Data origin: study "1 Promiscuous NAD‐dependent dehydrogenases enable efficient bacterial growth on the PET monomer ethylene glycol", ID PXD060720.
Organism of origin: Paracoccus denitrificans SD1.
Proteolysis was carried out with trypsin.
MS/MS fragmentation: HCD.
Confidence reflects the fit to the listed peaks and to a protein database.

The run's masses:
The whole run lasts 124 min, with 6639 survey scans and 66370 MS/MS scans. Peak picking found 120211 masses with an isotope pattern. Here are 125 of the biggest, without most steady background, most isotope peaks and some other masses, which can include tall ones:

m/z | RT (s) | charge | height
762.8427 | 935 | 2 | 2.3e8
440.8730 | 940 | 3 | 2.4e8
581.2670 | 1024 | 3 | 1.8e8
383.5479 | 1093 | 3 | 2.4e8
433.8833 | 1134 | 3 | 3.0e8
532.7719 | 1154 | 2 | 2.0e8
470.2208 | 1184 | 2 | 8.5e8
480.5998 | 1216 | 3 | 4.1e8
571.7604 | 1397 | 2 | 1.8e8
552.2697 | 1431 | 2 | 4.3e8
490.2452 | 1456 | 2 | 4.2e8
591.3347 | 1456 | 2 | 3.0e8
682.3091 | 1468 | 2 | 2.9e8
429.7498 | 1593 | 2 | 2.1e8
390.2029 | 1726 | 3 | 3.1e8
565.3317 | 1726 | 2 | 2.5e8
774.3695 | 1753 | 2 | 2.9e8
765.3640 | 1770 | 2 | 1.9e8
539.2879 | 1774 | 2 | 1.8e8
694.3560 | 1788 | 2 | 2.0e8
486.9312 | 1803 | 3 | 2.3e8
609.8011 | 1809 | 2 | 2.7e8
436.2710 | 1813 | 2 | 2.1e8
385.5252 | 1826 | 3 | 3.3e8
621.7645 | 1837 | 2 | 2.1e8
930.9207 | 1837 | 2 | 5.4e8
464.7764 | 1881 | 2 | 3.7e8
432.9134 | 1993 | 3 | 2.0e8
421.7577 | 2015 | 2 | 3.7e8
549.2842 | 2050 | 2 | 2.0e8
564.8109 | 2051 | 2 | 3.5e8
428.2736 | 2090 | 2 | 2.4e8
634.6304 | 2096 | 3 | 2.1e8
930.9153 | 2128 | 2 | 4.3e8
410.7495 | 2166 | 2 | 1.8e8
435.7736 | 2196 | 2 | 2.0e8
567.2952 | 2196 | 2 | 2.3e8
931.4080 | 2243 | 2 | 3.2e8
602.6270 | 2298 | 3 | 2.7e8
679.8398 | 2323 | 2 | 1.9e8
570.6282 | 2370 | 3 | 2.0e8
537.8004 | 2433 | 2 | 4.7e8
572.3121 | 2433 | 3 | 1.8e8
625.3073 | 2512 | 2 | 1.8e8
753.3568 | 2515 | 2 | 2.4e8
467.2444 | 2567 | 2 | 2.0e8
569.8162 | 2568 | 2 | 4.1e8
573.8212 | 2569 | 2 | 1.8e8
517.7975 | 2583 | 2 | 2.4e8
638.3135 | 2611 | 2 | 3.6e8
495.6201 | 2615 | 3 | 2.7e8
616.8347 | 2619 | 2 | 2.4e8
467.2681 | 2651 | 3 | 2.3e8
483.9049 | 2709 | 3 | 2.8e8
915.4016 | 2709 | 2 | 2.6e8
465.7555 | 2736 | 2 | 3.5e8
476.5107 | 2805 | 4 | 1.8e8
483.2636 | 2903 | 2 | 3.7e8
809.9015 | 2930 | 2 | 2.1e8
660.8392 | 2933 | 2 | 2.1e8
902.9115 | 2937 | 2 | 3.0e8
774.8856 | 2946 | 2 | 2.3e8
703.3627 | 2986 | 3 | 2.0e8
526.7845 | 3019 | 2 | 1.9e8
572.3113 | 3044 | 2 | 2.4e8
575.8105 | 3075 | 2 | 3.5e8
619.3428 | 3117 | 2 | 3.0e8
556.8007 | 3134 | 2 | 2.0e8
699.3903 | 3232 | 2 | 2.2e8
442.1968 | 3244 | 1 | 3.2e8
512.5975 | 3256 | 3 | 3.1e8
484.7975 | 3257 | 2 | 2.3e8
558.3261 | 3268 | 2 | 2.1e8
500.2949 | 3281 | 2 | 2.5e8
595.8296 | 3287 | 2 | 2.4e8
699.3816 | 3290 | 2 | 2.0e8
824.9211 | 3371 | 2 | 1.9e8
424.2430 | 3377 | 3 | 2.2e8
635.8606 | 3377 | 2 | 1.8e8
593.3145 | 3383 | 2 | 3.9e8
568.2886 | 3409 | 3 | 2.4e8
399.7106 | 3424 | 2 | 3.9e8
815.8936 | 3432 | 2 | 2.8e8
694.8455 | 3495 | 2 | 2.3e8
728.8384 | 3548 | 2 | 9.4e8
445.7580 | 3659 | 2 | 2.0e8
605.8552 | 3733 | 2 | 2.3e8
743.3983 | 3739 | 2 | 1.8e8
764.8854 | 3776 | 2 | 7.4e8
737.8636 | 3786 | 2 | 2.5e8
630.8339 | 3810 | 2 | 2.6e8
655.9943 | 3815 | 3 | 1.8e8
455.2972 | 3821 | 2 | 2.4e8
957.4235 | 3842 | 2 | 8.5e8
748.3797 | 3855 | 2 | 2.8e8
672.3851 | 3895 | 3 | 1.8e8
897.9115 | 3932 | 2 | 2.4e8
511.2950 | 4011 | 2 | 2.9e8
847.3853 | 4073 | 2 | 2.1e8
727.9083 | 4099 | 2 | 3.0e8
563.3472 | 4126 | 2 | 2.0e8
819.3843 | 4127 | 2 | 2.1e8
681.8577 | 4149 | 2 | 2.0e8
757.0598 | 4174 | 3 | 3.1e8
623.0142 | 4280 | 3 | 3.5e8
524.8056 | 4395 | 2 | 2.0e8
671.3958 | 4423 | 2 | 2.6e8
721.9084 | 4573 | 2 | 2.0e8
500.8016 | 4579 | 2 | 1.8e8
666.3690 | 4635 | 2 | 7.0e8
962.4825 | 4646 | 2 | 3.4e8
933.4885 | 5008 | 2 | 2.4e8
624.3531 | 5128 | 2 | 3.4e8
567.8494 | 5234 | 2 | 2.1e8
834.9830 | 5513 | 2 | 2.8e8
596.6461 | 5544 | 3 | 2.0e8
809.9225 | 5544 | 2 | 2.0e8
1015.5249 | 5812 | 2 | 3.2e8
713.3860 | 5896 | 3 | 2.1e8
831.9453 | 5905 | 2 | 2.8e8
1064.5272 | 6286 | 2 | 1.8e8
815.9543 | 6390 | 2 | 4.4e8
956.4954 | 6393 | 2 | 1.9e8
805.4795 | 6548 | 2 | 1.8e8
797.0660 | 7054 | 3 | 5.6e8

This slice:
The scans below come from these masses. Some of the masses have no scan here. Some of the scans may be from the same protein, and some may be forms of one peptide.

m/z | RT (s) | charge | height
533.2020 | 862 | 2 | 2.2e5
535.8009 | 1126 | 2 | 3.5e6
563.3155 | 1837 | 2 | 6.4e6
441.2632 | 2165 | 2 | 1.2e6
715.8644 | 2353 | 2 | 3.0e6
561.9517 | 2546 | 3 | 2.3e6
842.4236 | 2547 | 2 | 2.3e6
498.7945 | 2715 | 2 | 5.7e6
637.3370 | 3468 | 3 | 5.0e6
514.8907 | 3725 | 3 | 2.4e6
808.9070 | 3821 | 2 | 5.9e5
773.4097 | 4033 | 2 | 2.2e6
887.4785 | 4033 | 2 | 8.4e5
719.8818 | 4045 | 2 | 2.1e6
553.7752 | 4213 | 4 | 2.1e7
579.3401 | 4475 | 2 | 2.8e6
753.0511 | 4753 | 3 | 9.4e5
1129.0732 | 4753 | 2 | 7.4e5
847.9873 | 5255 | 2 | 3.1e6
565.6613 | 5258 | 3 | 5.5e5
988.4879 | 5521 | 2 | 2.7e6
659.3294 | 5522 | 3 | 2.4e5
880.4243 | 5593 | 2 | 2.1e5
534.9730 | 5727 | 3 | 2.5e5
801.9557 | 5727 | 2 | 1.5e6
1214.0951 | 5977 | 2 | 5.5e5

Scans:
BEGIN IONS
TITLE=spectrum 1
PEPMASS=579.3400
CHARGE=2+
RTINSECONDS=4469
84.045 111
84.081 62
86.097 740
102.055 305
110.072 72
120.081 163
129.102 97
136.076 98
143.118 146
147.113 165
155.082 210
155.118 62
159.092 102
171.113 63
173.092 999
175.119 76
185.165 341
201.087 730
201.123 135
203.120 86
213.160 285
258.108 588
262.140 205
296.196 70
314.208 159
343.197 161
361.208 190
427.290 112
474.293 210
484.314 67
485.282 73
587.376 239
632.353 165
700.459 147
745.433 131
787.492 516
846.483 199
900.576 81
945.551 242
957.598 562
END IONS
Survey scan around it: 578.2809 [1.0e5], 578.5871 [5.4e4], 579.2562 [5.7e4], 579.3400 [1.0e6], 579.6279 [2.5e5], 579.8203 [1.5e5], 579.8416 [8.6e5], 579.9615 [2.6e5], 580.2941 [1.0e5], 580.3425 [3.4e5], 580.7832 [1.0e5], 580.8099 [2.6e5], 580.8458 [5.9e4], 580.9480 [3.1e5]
Fragment annotation: [(147.11, "y1"), (262.14, "y2"), (361.21, "y3"), (474.29, "y4"), (587.38, "y5"), (700.46, "y6"), (787.49, "y7"), (900.58, "y8"), (957.60, "y9"), (201.09, "b2"), (258.11, "b3"), (129.10, "y1-H2O"), (343.20, "y3-H2O"), (173.09, "a2"), (143.12, "int(GL-CO)"), (171.11, "int(GL)"), (185.17, "int(LV-CO)"), (201.12, "int(LS)"), (213.16, "int(LV)"), (296.20, "int(LSI-H2O)"), (314.21, "int(LSI)"), (427.29, "int(LSIL)"), (84.05, "Imm-E-H2O"), (84.08, "Imm-K-NH3"), (86.10, "Imm-L/I"), (102.06, "Imm-E")]
Top hit: AEGLSILLVDK
Match confidence: 99%
From: Amino acid/amide ABC transporter ATP-binding protein 2, HAAT family (Pden_5099, A1BCB5)

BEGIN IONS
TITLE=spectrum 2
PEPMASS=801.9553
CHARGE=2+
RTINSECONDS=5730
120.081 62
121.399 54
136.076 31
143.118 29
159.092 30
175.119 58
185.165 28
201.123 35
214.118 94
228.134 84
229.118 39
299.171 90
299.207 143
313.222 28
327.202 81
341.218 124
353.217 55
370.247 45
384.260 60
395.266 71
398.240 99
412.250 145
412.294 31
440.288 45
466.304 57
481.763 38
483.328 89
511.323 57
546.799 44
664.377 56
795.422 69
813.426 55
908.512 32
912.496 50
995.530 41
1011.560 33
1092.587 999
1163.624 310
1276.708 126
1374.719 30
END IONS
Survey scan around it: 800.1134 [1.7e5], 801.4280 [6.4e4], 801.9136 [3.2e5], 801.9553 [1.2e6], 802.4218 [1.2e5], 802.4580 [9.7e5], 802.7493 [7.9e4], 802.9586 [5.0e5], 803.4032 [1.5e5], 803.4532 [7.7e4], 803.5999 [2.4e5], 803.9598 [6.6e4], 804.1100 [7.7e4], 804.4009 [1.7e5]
Fragment annotation: [(175.12, "y1"), (664.38, "y6"), (795.42, "y7"), (908.51, "y8"), (995.53, "y9"), (1092.59, "y10"), (546.80, "y10 2+"), (1163.62, "y11"), (1276.71, "y12"), (214.12, "b3"), (327.20, "b4"), (440.29, "b5"), (511.32, "b6"), (299.21, "a4"), (412.29, "a5"), (483.33, "a6"), (201.12, "int(SL)"), (228.13, "int(GGL)"), (341.22, "int(GGLL)"), (395.27, "int(LLAP)"), (136.08, "Imm-Y")]
Top hit: VGGLLAPSLMGYVVAR
Match confidence: 99%
From: Major facilitator superfamily MFS_1 (Pden_1992, A1B3J0)

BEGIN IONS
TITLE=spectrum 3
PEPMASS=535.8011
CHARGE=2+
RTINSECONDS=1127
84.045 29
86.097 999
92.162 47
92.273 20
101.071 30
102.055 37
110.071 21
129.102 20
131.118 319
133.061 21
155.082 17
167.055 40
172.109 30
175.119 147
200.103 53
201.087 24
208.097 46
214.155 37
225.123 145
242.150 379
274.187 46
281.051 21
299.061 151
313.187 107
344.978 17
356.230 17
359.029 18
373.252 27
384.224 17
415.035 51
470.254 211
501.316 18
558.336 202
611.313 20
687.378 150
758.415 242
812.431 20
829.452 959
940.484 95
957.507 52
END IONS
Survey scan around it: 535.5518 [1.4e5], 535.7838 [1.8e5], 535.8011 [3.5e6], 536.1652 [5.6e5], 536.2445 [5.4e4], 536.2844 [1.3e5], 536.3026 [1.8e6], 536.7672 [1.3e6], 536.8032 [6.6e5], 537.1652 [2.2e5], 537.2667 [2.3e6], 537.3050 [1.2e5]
Fragment annotation: [(175.12, "y1"), (274.19, "y2"), (373.25, "y3"), (501.32, "y4"), (558.34, "y5"), (687.38, "y6"), (758.42, "y7"), (829.45, "y8"), (957.51, "y9"), (242.15, "b2"), (313.19, "b3"), (384.22, "b4"), (356.23, "y3-NH3"), (812.43, "y8-NH3"), (940.48, "y9-NH3"), (470.25, "y9-H2O 2+"), (225.12, "b2-NH3"), (214.16, "a2"), (172.11, "int(QA-CO)"), (200.10, "int(QA)"), (201.09, "int(AE)"), (84.05, "Imm-E-H2O"), (86.10, "Imm-L/I"), (101.07, "Imm-Q"), (102.06, "Imm-E")]
Top hit: IQAAEGQVVR
Match confidence: 99%
From: Secretion protein HlyD family protein (Pden_4685, A1BB52)

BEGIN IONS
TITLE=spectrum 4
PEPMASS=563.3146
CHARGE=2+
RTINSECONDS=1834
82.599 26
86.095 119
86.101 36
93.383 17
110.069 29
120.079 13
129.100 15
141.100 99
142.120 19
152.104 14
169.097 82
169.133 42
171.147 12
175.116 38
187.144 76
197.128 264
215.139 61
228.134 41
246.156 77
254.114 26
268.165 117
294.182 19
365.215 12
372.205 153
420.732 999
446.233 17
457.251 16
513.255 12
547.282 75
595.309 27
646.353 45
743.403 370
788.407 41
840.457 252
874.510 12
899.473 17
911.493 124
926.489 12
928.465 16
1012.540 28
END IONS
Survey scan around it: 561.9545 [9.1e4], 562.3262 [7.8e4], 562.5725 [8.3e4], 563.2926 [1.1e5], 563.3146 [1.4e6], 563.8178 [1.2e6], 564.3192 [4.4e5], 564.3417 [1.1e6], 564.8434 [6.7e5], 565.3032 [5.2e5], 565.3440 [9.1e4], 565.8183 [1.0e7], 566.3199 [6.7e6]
Fragment annotation: [(175.12, "y1"), (246.16, "y2"), (446.23, "y4"), (547.28, "y5"), (646.35, "y6"), (743.40, "y7"), (372.21, "y7 2+"), (840.46, "y8"), (420.73, "y8 2+"), (911.49, "y9"), (1012.54, "y10"), (215.14, "b2"), (197.13, "b2-H2O"), (268.17, "b3-H2O"), (365.22, "b4-H2O"), (187.14, "a2"), (169.10, "int(AP)"), (294.18, "int(PPV)"), (595.31, "int(PPVTAE)"), (86.10, "Imm-L/I")]
Top hit: LTAPPVTAEAR
Match confidence: 99%
From: Major facilitator superfamily MFS_1 (Pden_1992, A1B3J0)

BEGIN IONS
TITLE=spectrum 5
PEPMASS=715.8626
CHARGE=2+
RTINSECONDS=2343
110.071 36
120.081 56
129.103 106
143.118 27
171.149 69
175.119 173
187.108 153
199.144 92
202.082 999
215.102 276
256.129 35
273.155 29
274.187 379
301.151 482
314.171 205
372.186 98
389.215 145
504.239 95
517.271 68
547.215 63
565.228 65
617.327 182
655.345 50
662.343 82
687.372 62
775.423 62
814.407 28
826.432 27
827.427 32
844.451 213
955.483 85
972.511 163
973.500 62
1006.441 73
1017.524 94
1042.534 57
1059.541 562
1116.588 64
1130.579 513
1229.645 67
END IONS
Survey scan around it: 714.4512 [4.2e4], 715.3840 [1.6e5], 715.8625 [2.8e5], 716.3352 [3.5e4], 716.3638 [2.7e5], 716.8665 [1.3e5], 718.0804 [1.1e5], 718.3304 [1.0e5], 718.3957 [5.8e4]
Fragment annotation: [(175.12, "y1"), (274.19, "y2"), (389.22, "y3"), (504.24, "y4"), (617.33, "y5"), (844.45, "y7"), (972.51, "y8"), (1059.54, "y9"), (1130.58, "y10"), (1229.65, "y11"), (202.08, "b2"), (301.15, "b3"), (372.19, "b4"), (814.41, "b8"), (826.43, "y7-H2O"), (827.43, "y7-NH3"), (955.48, "y8-NH3"), (273.16, "a3"), (187.11, "int(DV-CO)"), (215.10, "int(DV)")]
Top hit: SNVASQQVLDDVR
Match confidence: 99%
From: Secretion protein HlyD family protein (Pden_4685, A1BB52)

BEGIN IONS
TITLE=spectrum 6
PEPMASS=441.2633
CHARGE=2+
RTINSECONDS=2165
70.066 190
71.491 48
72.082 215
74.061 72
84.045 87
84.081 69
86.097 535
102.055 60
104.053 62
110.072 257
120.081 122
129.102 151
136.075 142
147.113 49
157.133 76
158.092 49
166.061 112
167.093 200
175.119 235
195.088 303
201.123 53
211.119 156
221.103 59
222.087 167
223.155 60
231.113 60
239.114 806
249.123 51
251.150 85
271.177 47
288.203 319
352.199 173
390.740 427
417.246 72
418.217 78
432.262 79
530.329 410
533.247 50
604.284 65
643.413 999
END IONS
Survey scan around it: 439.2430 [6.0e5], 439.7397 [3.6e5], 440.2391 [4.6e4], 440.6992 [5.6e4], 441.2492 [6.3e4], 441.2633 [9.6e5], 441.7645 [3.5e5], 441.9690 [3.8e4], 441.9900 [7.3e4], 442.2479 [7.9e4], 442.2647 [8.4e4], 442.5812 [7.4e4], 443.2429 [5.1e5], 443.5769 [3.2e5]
Fragment annotation: [(175.12, "y1"), (288.20, "y2"), (417.25, "y3"), (530.33, "y4"), (643.41, "y5"), (390.74, "y6 2+"), (239.11, "b2"), (352.20, "b3"), (158.09, "y1-NH3"), (271.18, "y2-NH3"), (221.10, "b2-H2O"), (74.06, "a1"), (211.12, "a2"), (432.26, "parent-H2O 2+"), (223.16, "int(HL-CO)"), (251.15, "int(HL)"), (84.05, "Imm-E-H2O"), (86.10, "Imm-L/I"), (102.06, "Imm-E"), (110.07, "Imm-H")]
Top hit: THLLELR
Match confidence: 99%
From: Amino acid/amide ABC transporter ATP-binding protein 2, HAAT family (Pden_5099, A1BCB5)

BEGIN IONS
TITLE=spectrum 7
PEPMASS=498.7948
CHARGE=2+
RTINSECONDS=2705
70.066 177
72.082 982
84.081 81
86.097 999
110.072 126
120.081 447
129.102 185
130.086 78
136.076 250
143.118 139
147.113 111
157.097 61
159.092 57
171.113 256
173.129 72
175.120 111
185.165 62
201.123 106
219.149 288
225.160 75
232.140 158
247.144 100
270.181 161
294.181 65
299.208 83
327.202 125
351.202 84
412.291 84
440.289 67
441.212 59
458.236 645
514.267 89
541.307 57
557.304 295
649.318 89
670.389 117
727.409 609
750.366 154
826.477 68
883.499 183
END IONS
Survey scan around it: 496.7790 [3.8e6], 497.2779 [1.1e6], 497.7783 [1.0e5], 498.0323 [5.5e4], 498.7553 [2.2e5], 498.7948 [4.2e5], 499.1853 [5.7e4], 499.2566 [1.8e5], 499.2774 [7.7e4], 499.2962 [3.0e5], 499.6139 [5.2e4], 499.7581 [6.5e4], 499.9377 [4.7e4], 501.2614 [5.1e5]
Fragment annotation: [(175.12, "y1"), (232.14, "y2"), (458.24, "y4"), (557.30, "y5"), (670.39, "y6"), (727.41, "y7"), (826.48, "y8"), (883.50, "y9"), (171.11, "b2"), (270.18, "b3"), (327.20, "b4"), (440.29, "b5"), (441.21, "y4-NH3"), (143.12, "a2"), (299.21, "a4"), (412.29, "a5"), (129.10, "int(GV-CO)"), (157.10, "int(GV)"), (70.07, "Imm-P"), (72.08, "Imm-V"), (86.10, "Imm-L/I")]
Top hit: LGVGLVPEGR
Match confidence: 99%
From: Amino acid/amide ABC transporter ATP-binding protein 2, HAAT family (Pden_5099, A1BCB5)

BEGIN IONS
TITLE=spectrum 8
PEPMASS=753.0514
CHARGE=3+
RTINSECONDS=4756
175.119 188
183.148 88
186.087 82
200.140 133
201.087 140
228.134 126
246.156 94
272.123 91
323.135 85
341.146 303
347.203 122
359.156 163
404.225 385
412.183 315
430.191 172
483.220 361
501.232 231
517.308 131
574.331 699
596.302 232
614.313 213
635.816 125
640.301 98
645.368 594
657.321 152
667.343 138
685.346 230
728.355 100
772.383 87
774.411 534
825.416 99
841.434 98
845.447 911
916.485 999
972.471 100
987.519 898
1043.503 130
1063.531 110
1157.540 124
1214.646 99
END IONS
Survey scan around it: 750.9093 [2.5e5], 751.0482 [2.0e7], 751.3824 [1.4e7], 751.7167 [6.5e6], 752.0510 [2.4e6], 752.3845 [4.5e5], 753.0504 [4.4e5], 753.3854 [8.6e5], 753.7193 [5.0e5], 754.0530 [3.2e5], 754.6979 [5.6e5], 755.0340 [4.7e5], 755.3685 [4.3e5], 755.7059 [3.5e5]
Fragment annotation: [(175.12, "y1"), (246.16, "y2"), (347.20, "y3"), (404.23, "y4"), (517.31, "y5"), (574.33, "y6"), (645.37, "y7"), (774.41, "y8"), (845.45, "y9"), (916.49, "y10"), (987.52, "y11"), (1214.65, "y13"), (359.16, "b3"), (430.19, "b4"), (501.23, "b5"), (614.31, "b6"), (685.35, "b7"), (772.38, "b8"), (972.47, "b10"), (1043.50, "b11"), (1157.54, "b12"), (341.15, "b3-H2O"), (412.18, "b4-H2O"), (483.22, "b5-H2O"), (596.30, "b6-H2O"), (667.34, "b7-H2O"), (825.42, "b9-H2O"), (186.09, "int(AN)"), (200.14, "int(NL-CO)"), (201.09, "int(AE)"), (228.13, "int(NL)"), (272.12, "int(AEA)")]
Top hit: ETQAALASAEANLAAAEAGIGTAR
Match confidence: 99%
From: Secretion protein HlyD family protein (Pden_4685, A1BB52)

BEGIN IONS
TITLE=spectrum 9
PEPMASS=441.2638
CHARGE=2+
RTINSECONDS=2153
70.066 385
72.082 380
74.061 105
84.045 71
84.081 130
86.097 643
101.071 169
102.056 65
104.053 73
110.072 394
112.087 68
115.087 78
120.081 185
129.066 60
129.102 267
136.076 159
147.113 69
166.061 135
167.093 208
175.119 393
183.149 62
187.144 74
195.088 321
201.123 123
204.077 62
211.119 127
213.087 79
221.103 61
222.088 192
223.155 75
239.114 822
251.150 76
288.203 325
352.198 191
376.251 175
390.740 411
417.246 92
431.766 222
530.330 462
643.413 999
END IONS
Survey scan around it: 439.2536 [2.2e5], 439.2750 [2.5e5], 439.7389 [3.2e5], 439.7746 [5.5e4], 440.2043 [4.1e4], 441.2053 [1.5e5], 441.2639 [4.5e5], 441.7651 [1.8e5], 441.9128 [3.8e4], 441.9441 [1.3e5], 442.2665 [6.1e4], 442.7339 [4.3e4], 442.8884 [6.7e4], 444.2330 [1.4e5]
Same precursor as scan 6 and at about the same time. The peaks in common include that scan's b2, b3, y1, y2, y3, y4, y5 and y6 2+.
Fragment annotation: [(175.12, "y1"), (288.20, "y2"), (417.25, "y3"), (530.33, "y4"), (643.41, "y5"), (390.74, "y6 2+"), (239.11, "b2"), (352.20, "b3"), (221.10, "b2-H2O"), (74.06, "a1"), (211.12, "a2"), (223.16, "int(HL-CO)"), (251.15, "int(HL)"), (84.05, "Imm-E-H2O"), (86.10, "Imm-L/I"), (102.06, "Imm-E"), (110.07, "Imm-H"), (112.09, "Imm-R-NH3")]
Top hit: THLLELR
Match confidence: 99%
From: Amino acid/amide ABC transporter ATP-binding protein 2, HAAT family (Pden_5099, A1BCB5)

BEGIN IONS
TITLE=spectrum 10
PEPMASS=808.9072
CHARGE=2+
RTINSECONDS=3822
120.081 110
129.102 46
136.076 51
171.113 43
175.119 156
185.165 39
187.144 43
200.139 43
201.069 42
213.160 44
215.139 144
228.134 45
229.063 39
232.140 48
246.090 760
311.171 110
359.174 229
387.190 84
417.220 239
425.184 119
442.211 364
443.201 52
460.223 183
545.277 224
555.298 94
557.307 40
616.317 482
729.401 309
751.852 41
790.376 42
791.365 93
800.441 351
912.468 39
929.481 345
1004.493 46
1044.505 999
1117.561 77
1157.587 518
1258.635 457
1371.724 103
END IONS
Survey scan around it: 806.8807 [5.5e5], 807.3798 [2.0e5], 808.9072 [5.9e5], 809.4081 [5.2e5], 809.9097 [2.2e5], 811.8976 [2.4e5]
Fragment annotation: [(175.12, "y1"), (232.14, "y2"), (417.22, "y5"), (545.28, "y6"), (616.32, "y7"), (729.40, "y8"), (800.44, "y9"), (929.48, "y10"), (1044.51, "y11"), (1157.59, "y12"), (1258.64, "y13"), (1371.72, "y14"), (246.09, "b2"), (359.17, "b3"), (460.22, "b4"), (229.06, "b2-NH3"), (442.21, "b4-H2O"), (443.20, "b4-NH3"), (555.30, "b5-H2O"), (187.14, "int(LT-CO)"), (200.14, "int(NL-CO)"), (215.14, "int(LT)"), (228.13, "int(NL)")]
Top hit: MNLTIDEALAQGGAGR
Match confidence: 99%
From: Major facilitator superfamily MFS_1 (Pden_1992, A1B3J0)

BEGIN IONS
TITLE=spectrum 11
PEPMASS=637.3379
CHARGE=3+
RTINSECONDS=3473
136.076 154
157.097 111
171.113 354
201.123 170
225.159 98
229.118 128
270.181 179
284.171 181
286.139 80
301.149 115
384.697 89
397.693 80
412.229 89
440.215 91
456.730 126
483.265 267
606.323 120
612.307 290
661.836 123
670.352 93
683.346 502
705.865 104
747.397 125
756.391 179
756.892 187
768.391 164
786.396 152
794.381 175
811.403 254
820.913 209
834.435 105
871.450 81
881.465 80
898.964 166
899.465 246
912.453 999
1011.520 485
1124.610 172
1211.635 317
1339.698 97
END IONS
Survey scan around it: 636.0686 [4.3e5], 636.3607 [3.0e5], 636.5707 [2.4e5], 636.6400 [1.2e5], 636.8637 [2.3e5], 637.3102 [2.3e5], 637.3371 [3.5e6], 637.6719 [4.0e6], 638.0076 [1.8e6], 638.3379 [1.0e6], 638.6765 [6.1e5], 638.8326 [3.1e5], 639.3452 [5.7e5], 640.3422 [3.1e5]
Fragment annotation: [(284.17, "y2"), (412.23, "y3"), (483.27, "y4"), (612.31, "y5"), (683.35, "y6"), (811.40, "y7"), (912.45, "y8"), (456.73, "y8 2+"), (1011.52, "y9"), (1124.61, "y10"), (1211.64, "y11"), (606.32, "y11 2+"), (1339.70, "y12"), (670.35, "y12 2+"), (705.87, "y13 2+"), (756.39, "y14 2+"), (820.91, "y15 2+"), (898.96, "y17 2+"), (171.11, "b2"), (270.18, "b3"), (786.40, "b8"), (794.38, "y7-NH3"), (397.69, "y7-NH3 2+"), (661.84, "y12-NH3 2+"), (747.40, "y14-H2O 2+"), (768.39, "b8-H2O"), (881.47, "b9-H2O"), (157.10, "int(GV)"), (201.12, "int(SL)"), (229.12, "int(VE)"), (286.14, "int(GVE)"), (301.15, "int(TAQ)"), (756.89, "y14 2+ isotope"), (899.47, "y17 2+ isotope")]
Top hit: IGVETAQSLVTQAEAQHK
Match confidence: 99%
From: Secretion protein HlyD family protein (Pden_4685, A1BB52)

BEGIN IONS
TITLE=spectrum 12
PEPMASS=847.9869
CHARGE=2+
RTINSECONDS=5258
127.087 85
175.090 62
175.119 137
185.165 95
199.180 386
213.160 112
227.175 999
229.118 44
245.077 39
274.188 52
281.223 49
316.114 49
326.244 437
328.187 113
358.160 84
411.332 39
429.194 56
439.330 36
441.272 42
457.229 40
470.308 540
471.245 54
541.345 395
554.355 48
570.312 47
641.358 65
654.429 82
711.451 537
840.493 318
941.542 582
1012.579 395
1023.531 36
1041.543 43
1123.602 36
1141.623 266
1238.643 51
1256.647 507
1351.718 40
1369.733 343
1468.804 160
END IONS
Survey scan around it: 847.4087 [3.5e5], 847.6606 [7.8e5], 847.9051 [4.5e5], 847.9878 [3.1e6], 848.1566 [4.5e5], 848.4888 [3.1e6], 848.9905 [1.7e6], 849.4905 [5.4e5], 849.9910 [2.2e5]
Fragment annotation: [(175.12, "y1"), (274.19, "y2"), (470.31, "y4"), (541.35, "y5"), (654.43, "y6"), (711.45, "y7"), (840.49, "y8"), (941.54, "y9"), (1012.58, "y10"), (1141.62, "y11"), (1256.65, "y12"), (1369.73, "y13"), (1468.80, "y14"), (227.18, "b2"), (326.24, "b3"), (439.33, "b4"), (554.36, "b5"), (1041.54, "b10"), (1123.60, "y11-H2O"), (1238.64, "y12-H2O"), (1351.72, "y13-H2O"), (1023.53, "b10-H2O"), (199.18, "a2"), (411.33, "a4"), (185.17, "int(LV-CO)"), (213.16, "int(LV)"), (229.12, "int(LD)"), (245.08, "int(DE)"), (316.11, "int(DEA)"), (328.19, "int(VLD)"), (358.16, "int(LDE)"), (441.27, "int(LVLD)"), (457.23, "int(VLDE)")]
Top hit: LLVLDEATEGLAPVVR
Match confidence: 99%
From: Amino acid/amide ABC transporter ATP-binding protein 2, HAAT family (Pden_5099, A1BCB5)

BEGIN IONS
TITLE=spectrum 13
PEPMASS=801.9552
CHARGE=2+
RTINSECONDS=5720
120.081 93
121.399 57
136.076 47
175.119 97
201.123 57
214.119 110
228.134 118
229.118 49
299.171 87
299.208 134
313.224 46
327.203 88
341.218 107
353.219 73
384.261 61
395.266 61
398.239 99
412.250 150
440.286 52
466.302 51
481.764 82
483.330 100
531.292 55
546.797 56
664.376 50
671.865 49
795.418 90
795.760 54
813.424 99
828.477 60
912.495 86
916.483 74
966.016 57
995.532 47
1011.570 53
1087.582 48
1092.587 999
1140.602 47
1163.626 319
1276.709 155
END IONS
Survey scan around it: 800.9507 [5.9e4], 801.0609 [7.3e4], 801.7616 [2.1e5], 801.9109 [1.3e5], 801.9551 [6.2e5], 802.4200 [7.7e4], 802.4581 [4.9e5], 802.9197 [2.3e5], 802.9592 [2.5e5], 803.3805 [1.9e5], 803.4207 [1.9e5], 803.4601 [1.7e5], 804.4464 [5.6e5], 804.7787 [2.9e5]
The same precursor as scan 2 and at about the same time. Recurring here: scan 2's y1, y6, y7, y9, y10, y10 2+, y11 and y12.
Fragment annotation: [(175.12, "y1"), (664.38, "y6"), (795.42, "y7"), (995.53, "y9"), (1092.59, "y10"), (546.80, "y10 2+"), (1163.63, "y11"), (1276.71, "y12"), (214.12, "b3"), (327.20, "b4"), (440.29, "b5"), (299.21, "a4"), (201.12, "int(SL)"), (228.13, "int(GGL)"), (341.22, "int(GGLL)"), (395.27, "int(LLAP)"), (136.08, "Imm-Y")]
Top hit: VGGLLAPSLMGYVVAR
Match confidence: 99%
From: Major facilitator superfamily MFS_1 (Pden_1992, A1B3J0)

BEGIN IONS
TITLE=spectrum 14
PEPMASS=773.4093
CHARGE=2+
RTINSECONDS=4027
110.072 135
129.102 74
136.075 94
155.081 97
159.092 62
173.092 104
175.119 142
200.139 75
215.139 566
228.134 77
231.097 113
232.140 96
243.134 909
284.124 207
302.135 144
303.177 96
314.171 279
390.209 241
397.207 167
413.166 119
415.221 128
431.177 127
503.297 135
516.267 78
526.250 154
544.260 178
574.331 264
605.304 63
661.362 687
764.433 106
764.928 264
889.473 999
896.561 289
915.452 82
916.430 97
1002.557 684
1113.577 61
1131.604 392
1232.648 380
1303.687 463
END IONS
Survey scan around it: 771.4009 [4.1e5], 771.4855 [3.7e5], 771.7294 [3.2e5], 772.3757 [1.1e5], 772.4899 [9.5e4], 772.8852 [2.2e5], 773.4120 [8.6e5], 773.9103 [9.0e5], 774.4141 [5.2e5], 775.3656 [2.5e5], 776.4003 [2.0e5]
Fragment annotation: [(175.12, "y1"), (232.14, "y2"), (303.18, "y3"), (390.21, "y4"), (503.30, "y5"), (574.33, "y6"), (661.36, "y7"), (889.47, "y9"), (1002.56, "y10"), (1131.60, "y11"), (1232.65, "y12"), (1303.69, "y13"), (243.13, "b2"), (314.17, "b3"), (415.22, "b4"), (544.26, "b5"), (397.21, "b4-H2O"), (526.25, "b5-H2O"), (215.14, "a2"), (516.27, "a5"), (155.08, "int(AT-H2O)"), (173.09, "int(AT)"), (231.10, "int(TE)"), (284.12, "int(EAT-H2O)"), (302.14, "int(EAT)"), (431.18, "int(EATE)")]
Top hit: IEATEIDISALSAGR
Match confidence: 99%
From: Secretion protein HlyD family protein (Pden_4685, A1BB52)

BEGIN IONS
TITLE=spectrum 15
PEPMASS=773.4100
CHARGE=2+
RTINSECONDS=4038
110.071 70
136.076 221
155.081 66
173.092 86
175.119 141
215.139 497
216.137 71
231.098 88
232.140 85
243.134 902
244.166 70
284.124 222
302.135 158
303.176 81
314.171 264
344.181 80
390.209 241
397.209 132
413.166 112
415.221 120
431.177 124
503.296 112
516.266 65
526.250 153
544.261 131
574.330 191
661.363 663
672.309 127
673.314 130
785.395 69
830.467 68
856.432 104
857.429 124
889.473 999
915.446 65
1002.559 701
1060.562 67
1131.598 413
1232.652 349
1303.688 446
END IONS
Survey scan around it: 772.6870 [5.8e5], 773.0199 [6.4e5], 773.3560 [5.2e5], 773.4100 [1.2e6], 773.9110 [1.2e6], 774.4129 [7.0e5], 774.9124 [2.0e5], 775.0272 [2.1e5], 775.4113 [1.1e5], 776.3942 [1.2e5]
Same precursor as scan 14 and at about the same time. The peaks in common include scan 14's y5, y6, y7, y9, y10, y11, y12 and y13.
Fragment annotation: [(175.12, "y1"), (232.14, "y2"), (303.18, "y3"), (390.21, "y4"), (503.30, "y5"), (574.33, "y6"), (661.36, "y7"), (889.47, "y9"), (1002.56, "y10"), (1131.60, "y11"), (1232.65, "y12"), (1303.69, "y13"), (243.13, "b2"), (314.17, "b3"), (415.22, "b4"), (544.26, "b5"), (397.21, "b4-H2O"), (526.25, "b5-H2O"), (215.14, "a2"), (516.27, "a5"), (155.08, "int(AT-H2O)"), (173.09, "int(AT)"), (231.10, "int(TE)"), (284.12, "int(EAT-H2O)"), (302.14, "int(EAT)"), (344.18, "int(TEI)"), (431.18, "int(EATE)")]
Top hit: IEATEIDISALSAGR
Match confidence: 99%
From: Secretion protein HlyD family protein (Pden_4685, A1BB52)

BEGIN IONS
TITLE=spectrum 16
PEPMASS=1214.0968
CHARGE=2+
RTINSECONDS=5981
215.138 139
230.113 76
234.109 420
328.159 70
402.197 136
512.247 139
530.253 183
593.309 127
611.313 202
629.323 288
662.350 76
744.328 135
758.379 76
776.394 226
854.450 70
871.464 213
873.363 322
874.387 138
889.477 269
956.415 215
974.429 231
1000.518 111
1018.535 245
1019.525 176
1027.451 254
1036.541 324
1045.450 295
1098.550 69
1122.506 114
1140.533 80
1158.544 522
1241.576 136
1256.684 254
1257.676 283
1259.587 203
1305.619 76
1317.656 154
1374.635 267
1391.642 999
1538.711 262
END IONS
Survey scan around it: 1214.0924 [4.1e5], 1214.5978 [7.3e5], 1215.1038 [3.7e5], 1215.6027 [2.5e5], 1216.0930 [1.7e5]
Fragment annotation: -
Top hit: no confident match

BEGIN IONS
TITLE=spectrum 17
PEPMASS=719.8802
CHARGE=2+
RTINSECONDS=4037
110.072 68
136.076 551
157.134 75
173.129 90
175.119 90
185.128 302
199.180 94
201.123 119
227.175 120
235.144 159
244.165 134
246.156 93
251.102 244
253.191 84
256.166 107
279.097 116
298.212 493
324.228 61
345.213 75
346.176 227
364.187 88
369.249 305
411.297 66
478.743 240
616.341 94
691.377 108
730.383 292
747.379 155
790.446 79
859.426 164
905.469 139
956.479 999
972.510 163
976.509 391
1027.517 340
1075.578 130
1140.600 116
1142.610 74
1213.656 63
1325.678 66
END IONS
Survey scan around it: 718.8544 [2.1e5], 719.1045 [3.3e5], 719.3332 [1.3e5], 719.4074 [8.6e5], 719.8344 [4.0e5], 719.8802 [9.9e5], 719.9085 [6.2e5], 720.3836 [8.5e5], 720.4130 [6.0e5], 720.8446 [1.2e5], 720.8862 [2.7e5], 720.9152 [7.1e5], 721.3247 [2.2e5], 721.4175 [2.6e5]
Fragment annotation: [(244.17, "y2"), (345.21, "y3"), (691.38, "y6"), (790.45, "y7"), (905.47, "y8"), (976.51, "y9"), (1075.58, "y10"), (1325.68, "y12"), (201.12, "b2"), (364.19, "b3"), (346.18, "b3-H2O"), (730.38, "b7-H2O"), (173.13, "a2"), (136.08, "Imm-Y")]
Top hit: ISYVADVAQFTPK
Match confidence: 99%
From: Secretion protein HlyD family protein (Pden_4685, A1BB52)
Another precursor seems to contribute: LALLAPQDAEGALR, charge 2, m/z 719.41; its peaks: y1 175.12, b2 185.13, b3 298.21, b4 411.30, y6 616.34, y8 859.43, y9 956.48, y10 1027.52, y11 1140.60

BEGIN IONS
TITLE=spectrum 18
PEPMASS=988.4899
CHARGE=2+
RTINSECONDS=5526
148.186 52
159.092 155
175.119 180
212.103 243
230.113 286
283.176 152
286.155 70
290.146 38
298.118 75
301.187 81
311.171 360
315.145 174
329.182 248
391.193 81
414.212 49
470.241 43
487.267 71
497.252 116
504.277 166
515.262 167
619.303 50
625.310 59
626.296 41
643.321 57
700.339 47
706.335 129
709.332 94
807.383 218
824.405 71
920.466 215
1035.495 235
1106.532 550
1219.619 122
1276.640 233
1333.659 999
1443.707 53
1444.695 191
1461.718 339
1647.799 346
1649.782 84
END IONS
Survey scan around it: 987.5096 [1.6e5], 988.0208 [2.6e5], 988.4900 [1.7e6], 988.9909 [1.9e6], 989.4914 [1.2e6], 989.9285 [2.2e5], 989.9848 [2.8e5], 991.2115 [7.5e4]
Fragment annotation: [(175.12, "y1"), (290.15, "y2"), (391.19, "y3"), (504.28, "y4"), (619.30, "y5"), (706.34, "y6"), (807.38, "y7"), (920.47, "y8"), (1035.50, "y9"), (1106.53, "y10"), (1219.62, "y11"), (1276.64, "y12"), (1333.66, "y13"), (1461.72, "y14"), (1647.80, "y15"), (824.41, "y15 2+"), (230.11, "b3"), (329.18, "b4"), (515.26, "b5"), (643.32, "b6"), (700.34, "b7"), (1443.71, "y14-H2O"), (1444.70, "y14-NH3"), (212.10, "b3-H2O"), (311.17, "b4-H2O"), (497.25, "b5-H2O"), (625.31, "b6-H2O"), (626.30, "b6-NH3"), (301.19, "a4"), (487.27, "a5"), (286.16, "int(VW)"), (315.15, "int(WQ)"), (414.21, "int(VWQ)"), (159.09, "Imm-W")]
Top hit: GATVWQGGIADLTSDLTDR
Match confidence: 99%
From: Amino acid/amide ABC transporter ATP-binding protein 2, HAAT family (Pden_5099, A1BCB5)

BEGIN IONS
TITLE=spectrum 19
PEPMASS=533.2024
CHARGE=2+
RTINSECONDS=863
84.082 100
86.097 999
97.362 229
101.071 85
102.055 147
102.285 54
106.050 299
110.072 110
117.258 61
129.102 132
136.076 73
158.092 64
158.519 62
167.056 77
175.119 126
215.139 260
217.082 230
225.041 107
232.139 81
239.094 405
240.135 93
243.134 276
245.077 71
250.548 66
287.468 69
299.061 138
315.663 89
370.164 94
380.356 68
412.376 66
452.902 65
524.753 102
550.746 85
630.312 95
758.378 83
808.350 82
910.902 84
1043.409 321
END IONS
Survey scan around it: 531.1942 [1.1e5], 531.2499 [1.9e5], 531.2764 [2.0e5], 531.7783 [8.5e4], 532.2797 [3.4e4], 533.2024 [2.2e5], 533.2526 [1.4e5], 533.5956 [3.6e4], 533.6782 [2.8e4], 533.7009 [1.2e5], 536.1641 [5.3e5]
Fragment annotation: -
Top hit: no peptide assigned

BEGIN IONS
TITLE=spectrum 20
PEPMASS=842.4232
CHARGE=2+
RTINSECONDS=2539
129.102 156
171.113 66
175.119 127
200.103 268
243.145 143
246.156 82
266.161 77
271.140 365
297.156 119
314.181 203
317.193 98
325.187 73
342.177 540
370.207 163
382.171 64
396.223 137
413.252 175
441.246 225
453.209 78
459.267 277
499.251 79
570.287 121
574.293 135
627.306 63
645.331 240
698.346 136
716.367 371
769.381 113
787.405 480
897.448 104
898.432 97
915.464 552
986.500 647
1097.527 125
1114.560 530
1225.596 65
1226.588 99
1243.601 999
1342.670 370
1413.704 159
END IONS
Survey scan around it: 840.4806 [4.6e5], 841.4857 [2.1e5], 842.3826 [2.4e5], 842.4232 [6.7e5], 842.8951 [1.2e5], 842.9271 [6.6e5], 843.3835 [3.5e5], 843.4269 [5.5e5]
Fragment annotation: [(175.12, "y1"), (246.16, "y2"), (317.19, "y3"), (459.27, "y5"), (574.29, "y6"), (645.33, "y7"), (716.37, "y8"), (787.41, "y9"), (915.46, "y10"), (986.50, "y11"), (1114.56, "y12"), (1243.60, "y13"), (1342.67, "y14"), (1413.70, "y15"), (200.10, "b3"), (271.14, "b4"), (342.18, "b5"), (441.25, "b6"), (570.29, "b7"), (698.35, "b8"), (769.38, "b9"), (897.45, "b10"), (898.43, "y10-NH3"), (1097.53, "y12-NH3"), (243.15, "a4"), (314.18, "a5"), (413.25, "a6"), (171.11, "int(AV)")]
Top hit: AAGAAVEQAQAAADAAAAR
Match confidence: 99%
From: Secretion protein HlyD family protein (Pden_4685, A1BB52)

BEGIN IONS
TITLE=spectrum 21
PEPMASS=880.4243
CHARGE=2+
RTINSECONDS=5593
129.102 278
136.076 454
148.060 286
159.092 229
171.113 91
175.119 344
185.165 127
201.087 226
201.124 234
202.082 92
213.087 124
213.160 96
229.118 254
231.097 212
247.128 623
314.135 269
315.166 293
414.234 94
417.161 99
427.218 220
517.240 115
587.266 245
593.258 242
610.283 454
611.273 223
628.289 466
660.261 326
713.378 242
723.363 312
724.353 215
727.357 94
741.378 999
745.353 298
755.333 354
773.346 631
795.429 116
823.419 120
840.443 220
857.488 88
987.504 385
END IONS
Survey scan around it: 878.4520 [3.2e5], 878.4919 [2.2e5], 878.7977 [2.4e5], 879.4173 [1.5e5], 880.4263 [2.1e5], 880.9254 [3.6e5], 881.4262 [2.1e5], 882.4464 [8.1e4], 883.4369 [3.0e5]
Fragment annotation: [(148.06, "y1"), (247.13, "y2"), (987.50, "y9"), (229.12, "b2"), (587.27, "b6"), (773.35, "b7"), (755.33, "b7-H2O"), (201.12, "a2"), (745.35, "a7"), (314.14, "int(PDT)"), (315.17, "int(LSN)"), (414.23, "int(SNLV)"), (417.16, "int(DTEA)"), (427.22, "int(PDTL)"), (628.29, "int(PDTLSN)"), (159.09, "Imm-W")]
Top hit: IDTEAGWPDTLSNLVE
Match confidence: 90%
From: Secretion protein HlyD family protein (Pden_4685, A1BB52)

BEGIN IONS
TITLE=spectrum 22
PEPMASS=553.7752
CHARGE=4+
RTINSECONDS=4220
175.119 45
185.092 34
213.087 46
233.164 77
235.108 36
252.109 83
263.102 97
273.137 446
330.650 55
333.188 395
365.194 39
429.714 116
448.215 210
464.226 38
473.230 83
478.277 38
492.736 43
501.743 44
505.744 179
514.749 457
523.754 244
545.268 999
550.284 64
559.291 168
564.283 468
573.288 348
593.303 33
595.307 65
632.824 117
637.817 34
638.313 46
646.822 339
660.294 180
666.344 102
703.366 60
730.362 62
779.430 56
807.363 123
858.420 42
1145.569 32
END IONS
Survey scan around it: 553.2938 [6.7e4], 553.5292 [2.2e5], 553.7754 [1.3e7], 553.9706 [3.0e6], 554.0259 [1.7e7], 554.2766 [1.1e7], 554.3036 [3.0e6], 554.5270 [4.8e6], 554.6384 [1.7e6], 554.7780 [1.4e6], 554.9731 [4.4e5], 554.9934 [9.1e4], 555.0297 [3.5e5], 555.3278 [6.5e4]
Fragment annotation: -
Top hit: none found

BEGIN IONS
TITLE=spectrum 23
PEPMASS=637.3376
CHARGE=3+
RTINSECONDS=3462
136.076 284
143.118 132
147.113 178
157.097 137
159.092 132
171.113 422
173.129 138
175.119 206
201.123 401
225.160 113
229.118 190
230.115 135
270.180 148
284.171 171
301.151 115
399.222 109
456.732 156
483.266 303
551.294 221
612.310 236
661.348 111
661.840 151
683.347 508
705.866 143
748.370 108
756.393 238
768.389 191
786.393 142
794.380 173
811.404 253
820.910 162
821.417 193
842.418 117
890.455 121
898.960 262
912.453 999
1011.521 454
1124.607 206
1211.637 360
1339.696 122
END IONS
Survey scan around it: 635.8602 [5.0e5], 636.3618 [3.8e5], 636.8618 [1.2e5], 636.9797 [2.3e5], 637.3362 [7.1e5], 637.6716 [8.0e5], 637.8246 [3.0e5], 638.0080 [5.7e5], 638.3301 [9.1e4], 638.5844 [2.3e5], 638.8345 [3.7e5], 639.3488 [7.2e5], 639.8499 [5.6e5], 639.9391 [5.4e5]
Same precursor as scan 11 and at about the same time. Shared peaks include that scan's y9, y10, y11, y12, y13 2+, y14 2+, y15 2+ and y17 2+.
Fragment annotation: [(147.11, "y1"), (284.17, "y2"), (483.27, "y4"), (612.31, "y5"), (683.35, "y6"), (811.40, "y7"), (912.45, "y8"), (456.73, "y8 2+"), (1011.52, "y9"), (1124.61, "y10"), (1211.64, "y11"), (1339.70, "y12"), (705.87, "y13 2+"), (756.39, "y14 2+"), (820.91, "y15 2+"), (898.96, "y17 2+"), (171.11, "b2"), (270.18, "b3"), (399.22, "b4"), (786.39, "b8"), (794.38, "y7-NH3"), (661.35, "y12-H2O 2+"), (661.84, "y12-NH3 2+"), (890.46, "y17-NH3 2+"), (768.39, "b8-H2O"), (143.12, "a2"), (157.10, "int(GV)"), (173.13, "int(SL-CO)"), (201.12, "int(SL)"), (229.12, "int(VE)"), (230.12, "int(TQ)"), (301.15, "int(TAQ)"), (821.42, "y15 2+ isotope")]
Top hit: IGVETAQSLVTQAEAQHK
Match confidence: 99%
From: Secretion protein HlyD family protein (Pden_4685, A1BB52)

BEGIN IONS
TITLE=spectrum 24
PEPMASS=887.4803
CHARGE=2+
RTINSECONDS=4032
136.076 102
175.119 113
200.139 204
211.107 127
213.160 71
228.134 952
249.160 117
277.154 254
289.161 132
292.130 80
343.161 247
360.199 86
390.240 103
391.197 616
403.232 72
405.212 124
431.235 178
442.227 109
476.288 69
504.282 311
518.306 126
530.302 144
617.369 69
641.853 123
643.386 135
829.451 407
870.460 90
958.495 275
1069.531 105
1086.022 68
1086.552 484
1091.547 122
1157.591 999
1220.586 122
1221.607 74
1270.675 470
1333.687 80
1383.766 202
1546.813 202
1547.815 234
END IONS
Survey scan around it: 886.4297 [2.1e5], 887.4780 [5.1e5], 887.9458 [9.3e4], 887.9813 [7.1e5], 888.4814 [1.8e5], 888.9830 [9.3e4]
Fragment annotation: [(175.12, "y1"), (289.16, "y3"), (360.20, "y4"), (431.24, "y5"), (530.30, "y6"), (643.39, "y7"), (829.45, "y9"), (958.50, "y10"), (1086.55, "y11"), (1157.59, "y12"), (1270.68, "y13"), (1383.77, "y14"), (1546.81, "y15"), (228.13, "b2"), (391.20, "b3"), (504.28, "b4"), (617.37, "b5"), (1069.53, "y11-NH3"), (211.11, "b2-NH3"), (200.14, "a2"), (476.29, "a4"), (213.16, "int(IV)"), (249.16, "int(YL-CO)"), (277.15, "int(YL)"), (292.13, "int(QY)"), (390.24, "int(YLI)"), (405.21, "int(QYL)"), (442.23, "int(IAQE)"), (136.08, "Imm-Y"), (1547.82, "y15 isotope")]
Top hit: VQYLIAQEGEIVAAGGR
Match confidence: 99%
From: Secretion protein HlyD family protein (Pden_4685, A1BB52)

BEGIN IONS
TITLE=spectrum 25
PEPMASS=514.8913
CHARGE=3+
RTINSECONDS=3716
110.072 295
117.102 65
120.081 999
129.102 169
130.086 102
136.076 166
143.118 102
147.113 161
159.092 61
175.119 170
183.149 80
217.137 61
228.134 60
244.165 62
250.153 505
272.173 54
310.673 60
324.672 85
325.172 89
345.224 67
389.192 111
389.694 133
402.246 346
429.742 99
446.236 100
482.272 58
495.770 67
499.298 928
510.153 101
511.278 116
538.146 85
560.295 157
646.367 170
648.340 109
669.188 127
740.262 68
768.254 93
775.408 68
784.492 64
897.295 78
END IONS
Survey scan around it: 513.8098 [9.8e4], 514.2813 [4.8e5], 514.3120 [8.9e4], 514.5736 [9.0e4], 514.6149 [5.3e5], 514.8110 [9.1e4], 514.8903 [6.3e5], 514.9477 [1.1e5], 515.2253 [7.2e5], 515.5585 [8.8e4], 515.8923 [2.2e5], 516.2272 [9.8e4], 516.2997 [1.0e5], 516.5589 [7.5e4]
Fragment annotation: -
Top hit: no confident match

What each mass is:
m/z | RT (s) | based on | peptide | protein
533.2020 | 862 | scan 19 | unlabelled | -
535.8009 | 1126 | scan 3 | IQAAEGQVVR | Secretion protein HlyD family protein (A1BB52)
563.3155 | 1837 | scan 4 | LTAPPVTAEAR | Major facilitator superfamily MFS_1 (A1B3J0)
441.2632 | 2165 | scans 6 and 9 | THLLELR | Amino acid/amide ABC transporter ATP-binding protein 2, HAAT family (A1BCB5)
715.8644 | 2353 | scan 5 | SNVASQQVLDDVR | Secretion protein HlyD family protein (A1BB52)
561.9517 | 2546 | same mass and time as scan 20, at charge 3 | AAGAAVEQAQAAADAAAAR | Secretion protein HlyD family protein (A1BB52)
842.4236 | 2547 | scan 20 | AAGAAVEQAQAAADAAAAR | Secretion protein HlyD family protein (A1BB52)
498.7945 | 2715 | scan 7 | LGVGLVPEGR | Amino acid/amide ABC transporter ATP-binding protein 2, HAAT family (A1BCB5)
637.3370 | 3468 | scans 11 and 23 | IGVETAQSLVTQAEAQHK | Secretion protein HlyD family protein (A1BB52)
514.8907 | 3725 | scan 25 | unlabelled | -
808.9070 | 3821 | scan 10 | MNLTIDEALAQGGAGR | Major facilitator superfamily MFS_1 (A1B3J0)
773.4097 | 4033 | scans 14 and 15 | IEATEIDISALSAGR | Secretion protein HlyD family protein (A1BB52)
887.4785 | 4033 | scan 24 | VQYLIAQEGEIVAAGGR | Secretion protein HlyD family protein (A1BB52)
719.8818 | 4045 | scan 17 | ISYVADVAQFTPK | Secretion protein HlyD family protein (A1BB52)
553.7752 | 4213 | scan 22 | unlabelled | -
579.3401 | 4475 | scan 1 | AEGLSILLVDK | Amino acid/amide ABC transporter ATP-binding protein 2, HAAT family (A1BCB5)
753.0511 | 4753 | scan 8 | ETQAALASAEANLAAAEAGIGTAR | Secretion protein HlyD family protein (A1BB52)
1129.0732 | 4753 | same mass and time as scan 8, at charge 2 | ETQAALASAEANLAAAEAGIGTAR | Secretion protein HlyD family protein (A1BB52)
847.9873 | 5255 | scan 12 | LLVLDEATEGLAPVVR | Amino acid/amide ABC transporter ATP-binding protein 2, HAAT family (A1BCB5)
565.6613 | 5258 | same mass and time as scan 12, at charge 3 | LLVLDEATEGLAPVVR | Amino acid/amide ABC transporter ATP-binding protein 2, HAAT family (A1BCB5)
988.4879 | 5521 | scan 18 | GATVWQGGIADLTSDLTDR | Amino acid/amide ABC transporter ATP-binding protein 2, HAAT family (A1BCB5)
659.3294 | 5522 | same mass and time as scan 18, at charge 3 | GATVWQGGIADLTSDLTDR | Amino acid/amide ABC transporter ATP-binding protein 2, HAAT family (A1BCB5)
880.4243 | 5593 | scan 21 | IDTEAGWPDTLSNLVE | Secretion protein HlyD family protein (A1BB52)
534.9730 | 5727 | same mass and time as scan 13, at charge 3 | VGGLLAPSLMGYVVAR | Major facilitator superfamily MFS_1 (A1B3J0)
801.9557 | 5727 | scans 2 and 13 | VGGLLAPSLMGYVVAR | Major facilitator superfamily MFS_1 (A1B3J0)
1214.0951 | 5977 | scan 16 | unlabelled | -

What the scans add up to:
- Scans 1, 6, 7, 9, 12 and 18: 5 peptides of Amino acid/amide ABC transporter ATP-binding protein 2, HAAT family (Pden_5099, A1BCB5). These scans cover residues 2-8, 79-88, 152-167, 179-189 and 207-225 of its 229 residues.
- Scans 2, 4, 10 and 13: 3 peptides of Major facilitator superfamily MFS_1 (Pden_1992, A1B3J0). These scans cover residues 1-16, 235-245 and 388-403 of its 436 residues.
- Scans 3, 5, 8, 11, 14, 15, 17, 20, 21, 23 and 24: 9 peptides of Secretion protein HlyD family protein (Pden_4685, A1BB52). These scans cover residues 118-132, 136-145, 174-210, 220-232, 237-260, 297-313, 359-371 and 414-429 of its 429 residues.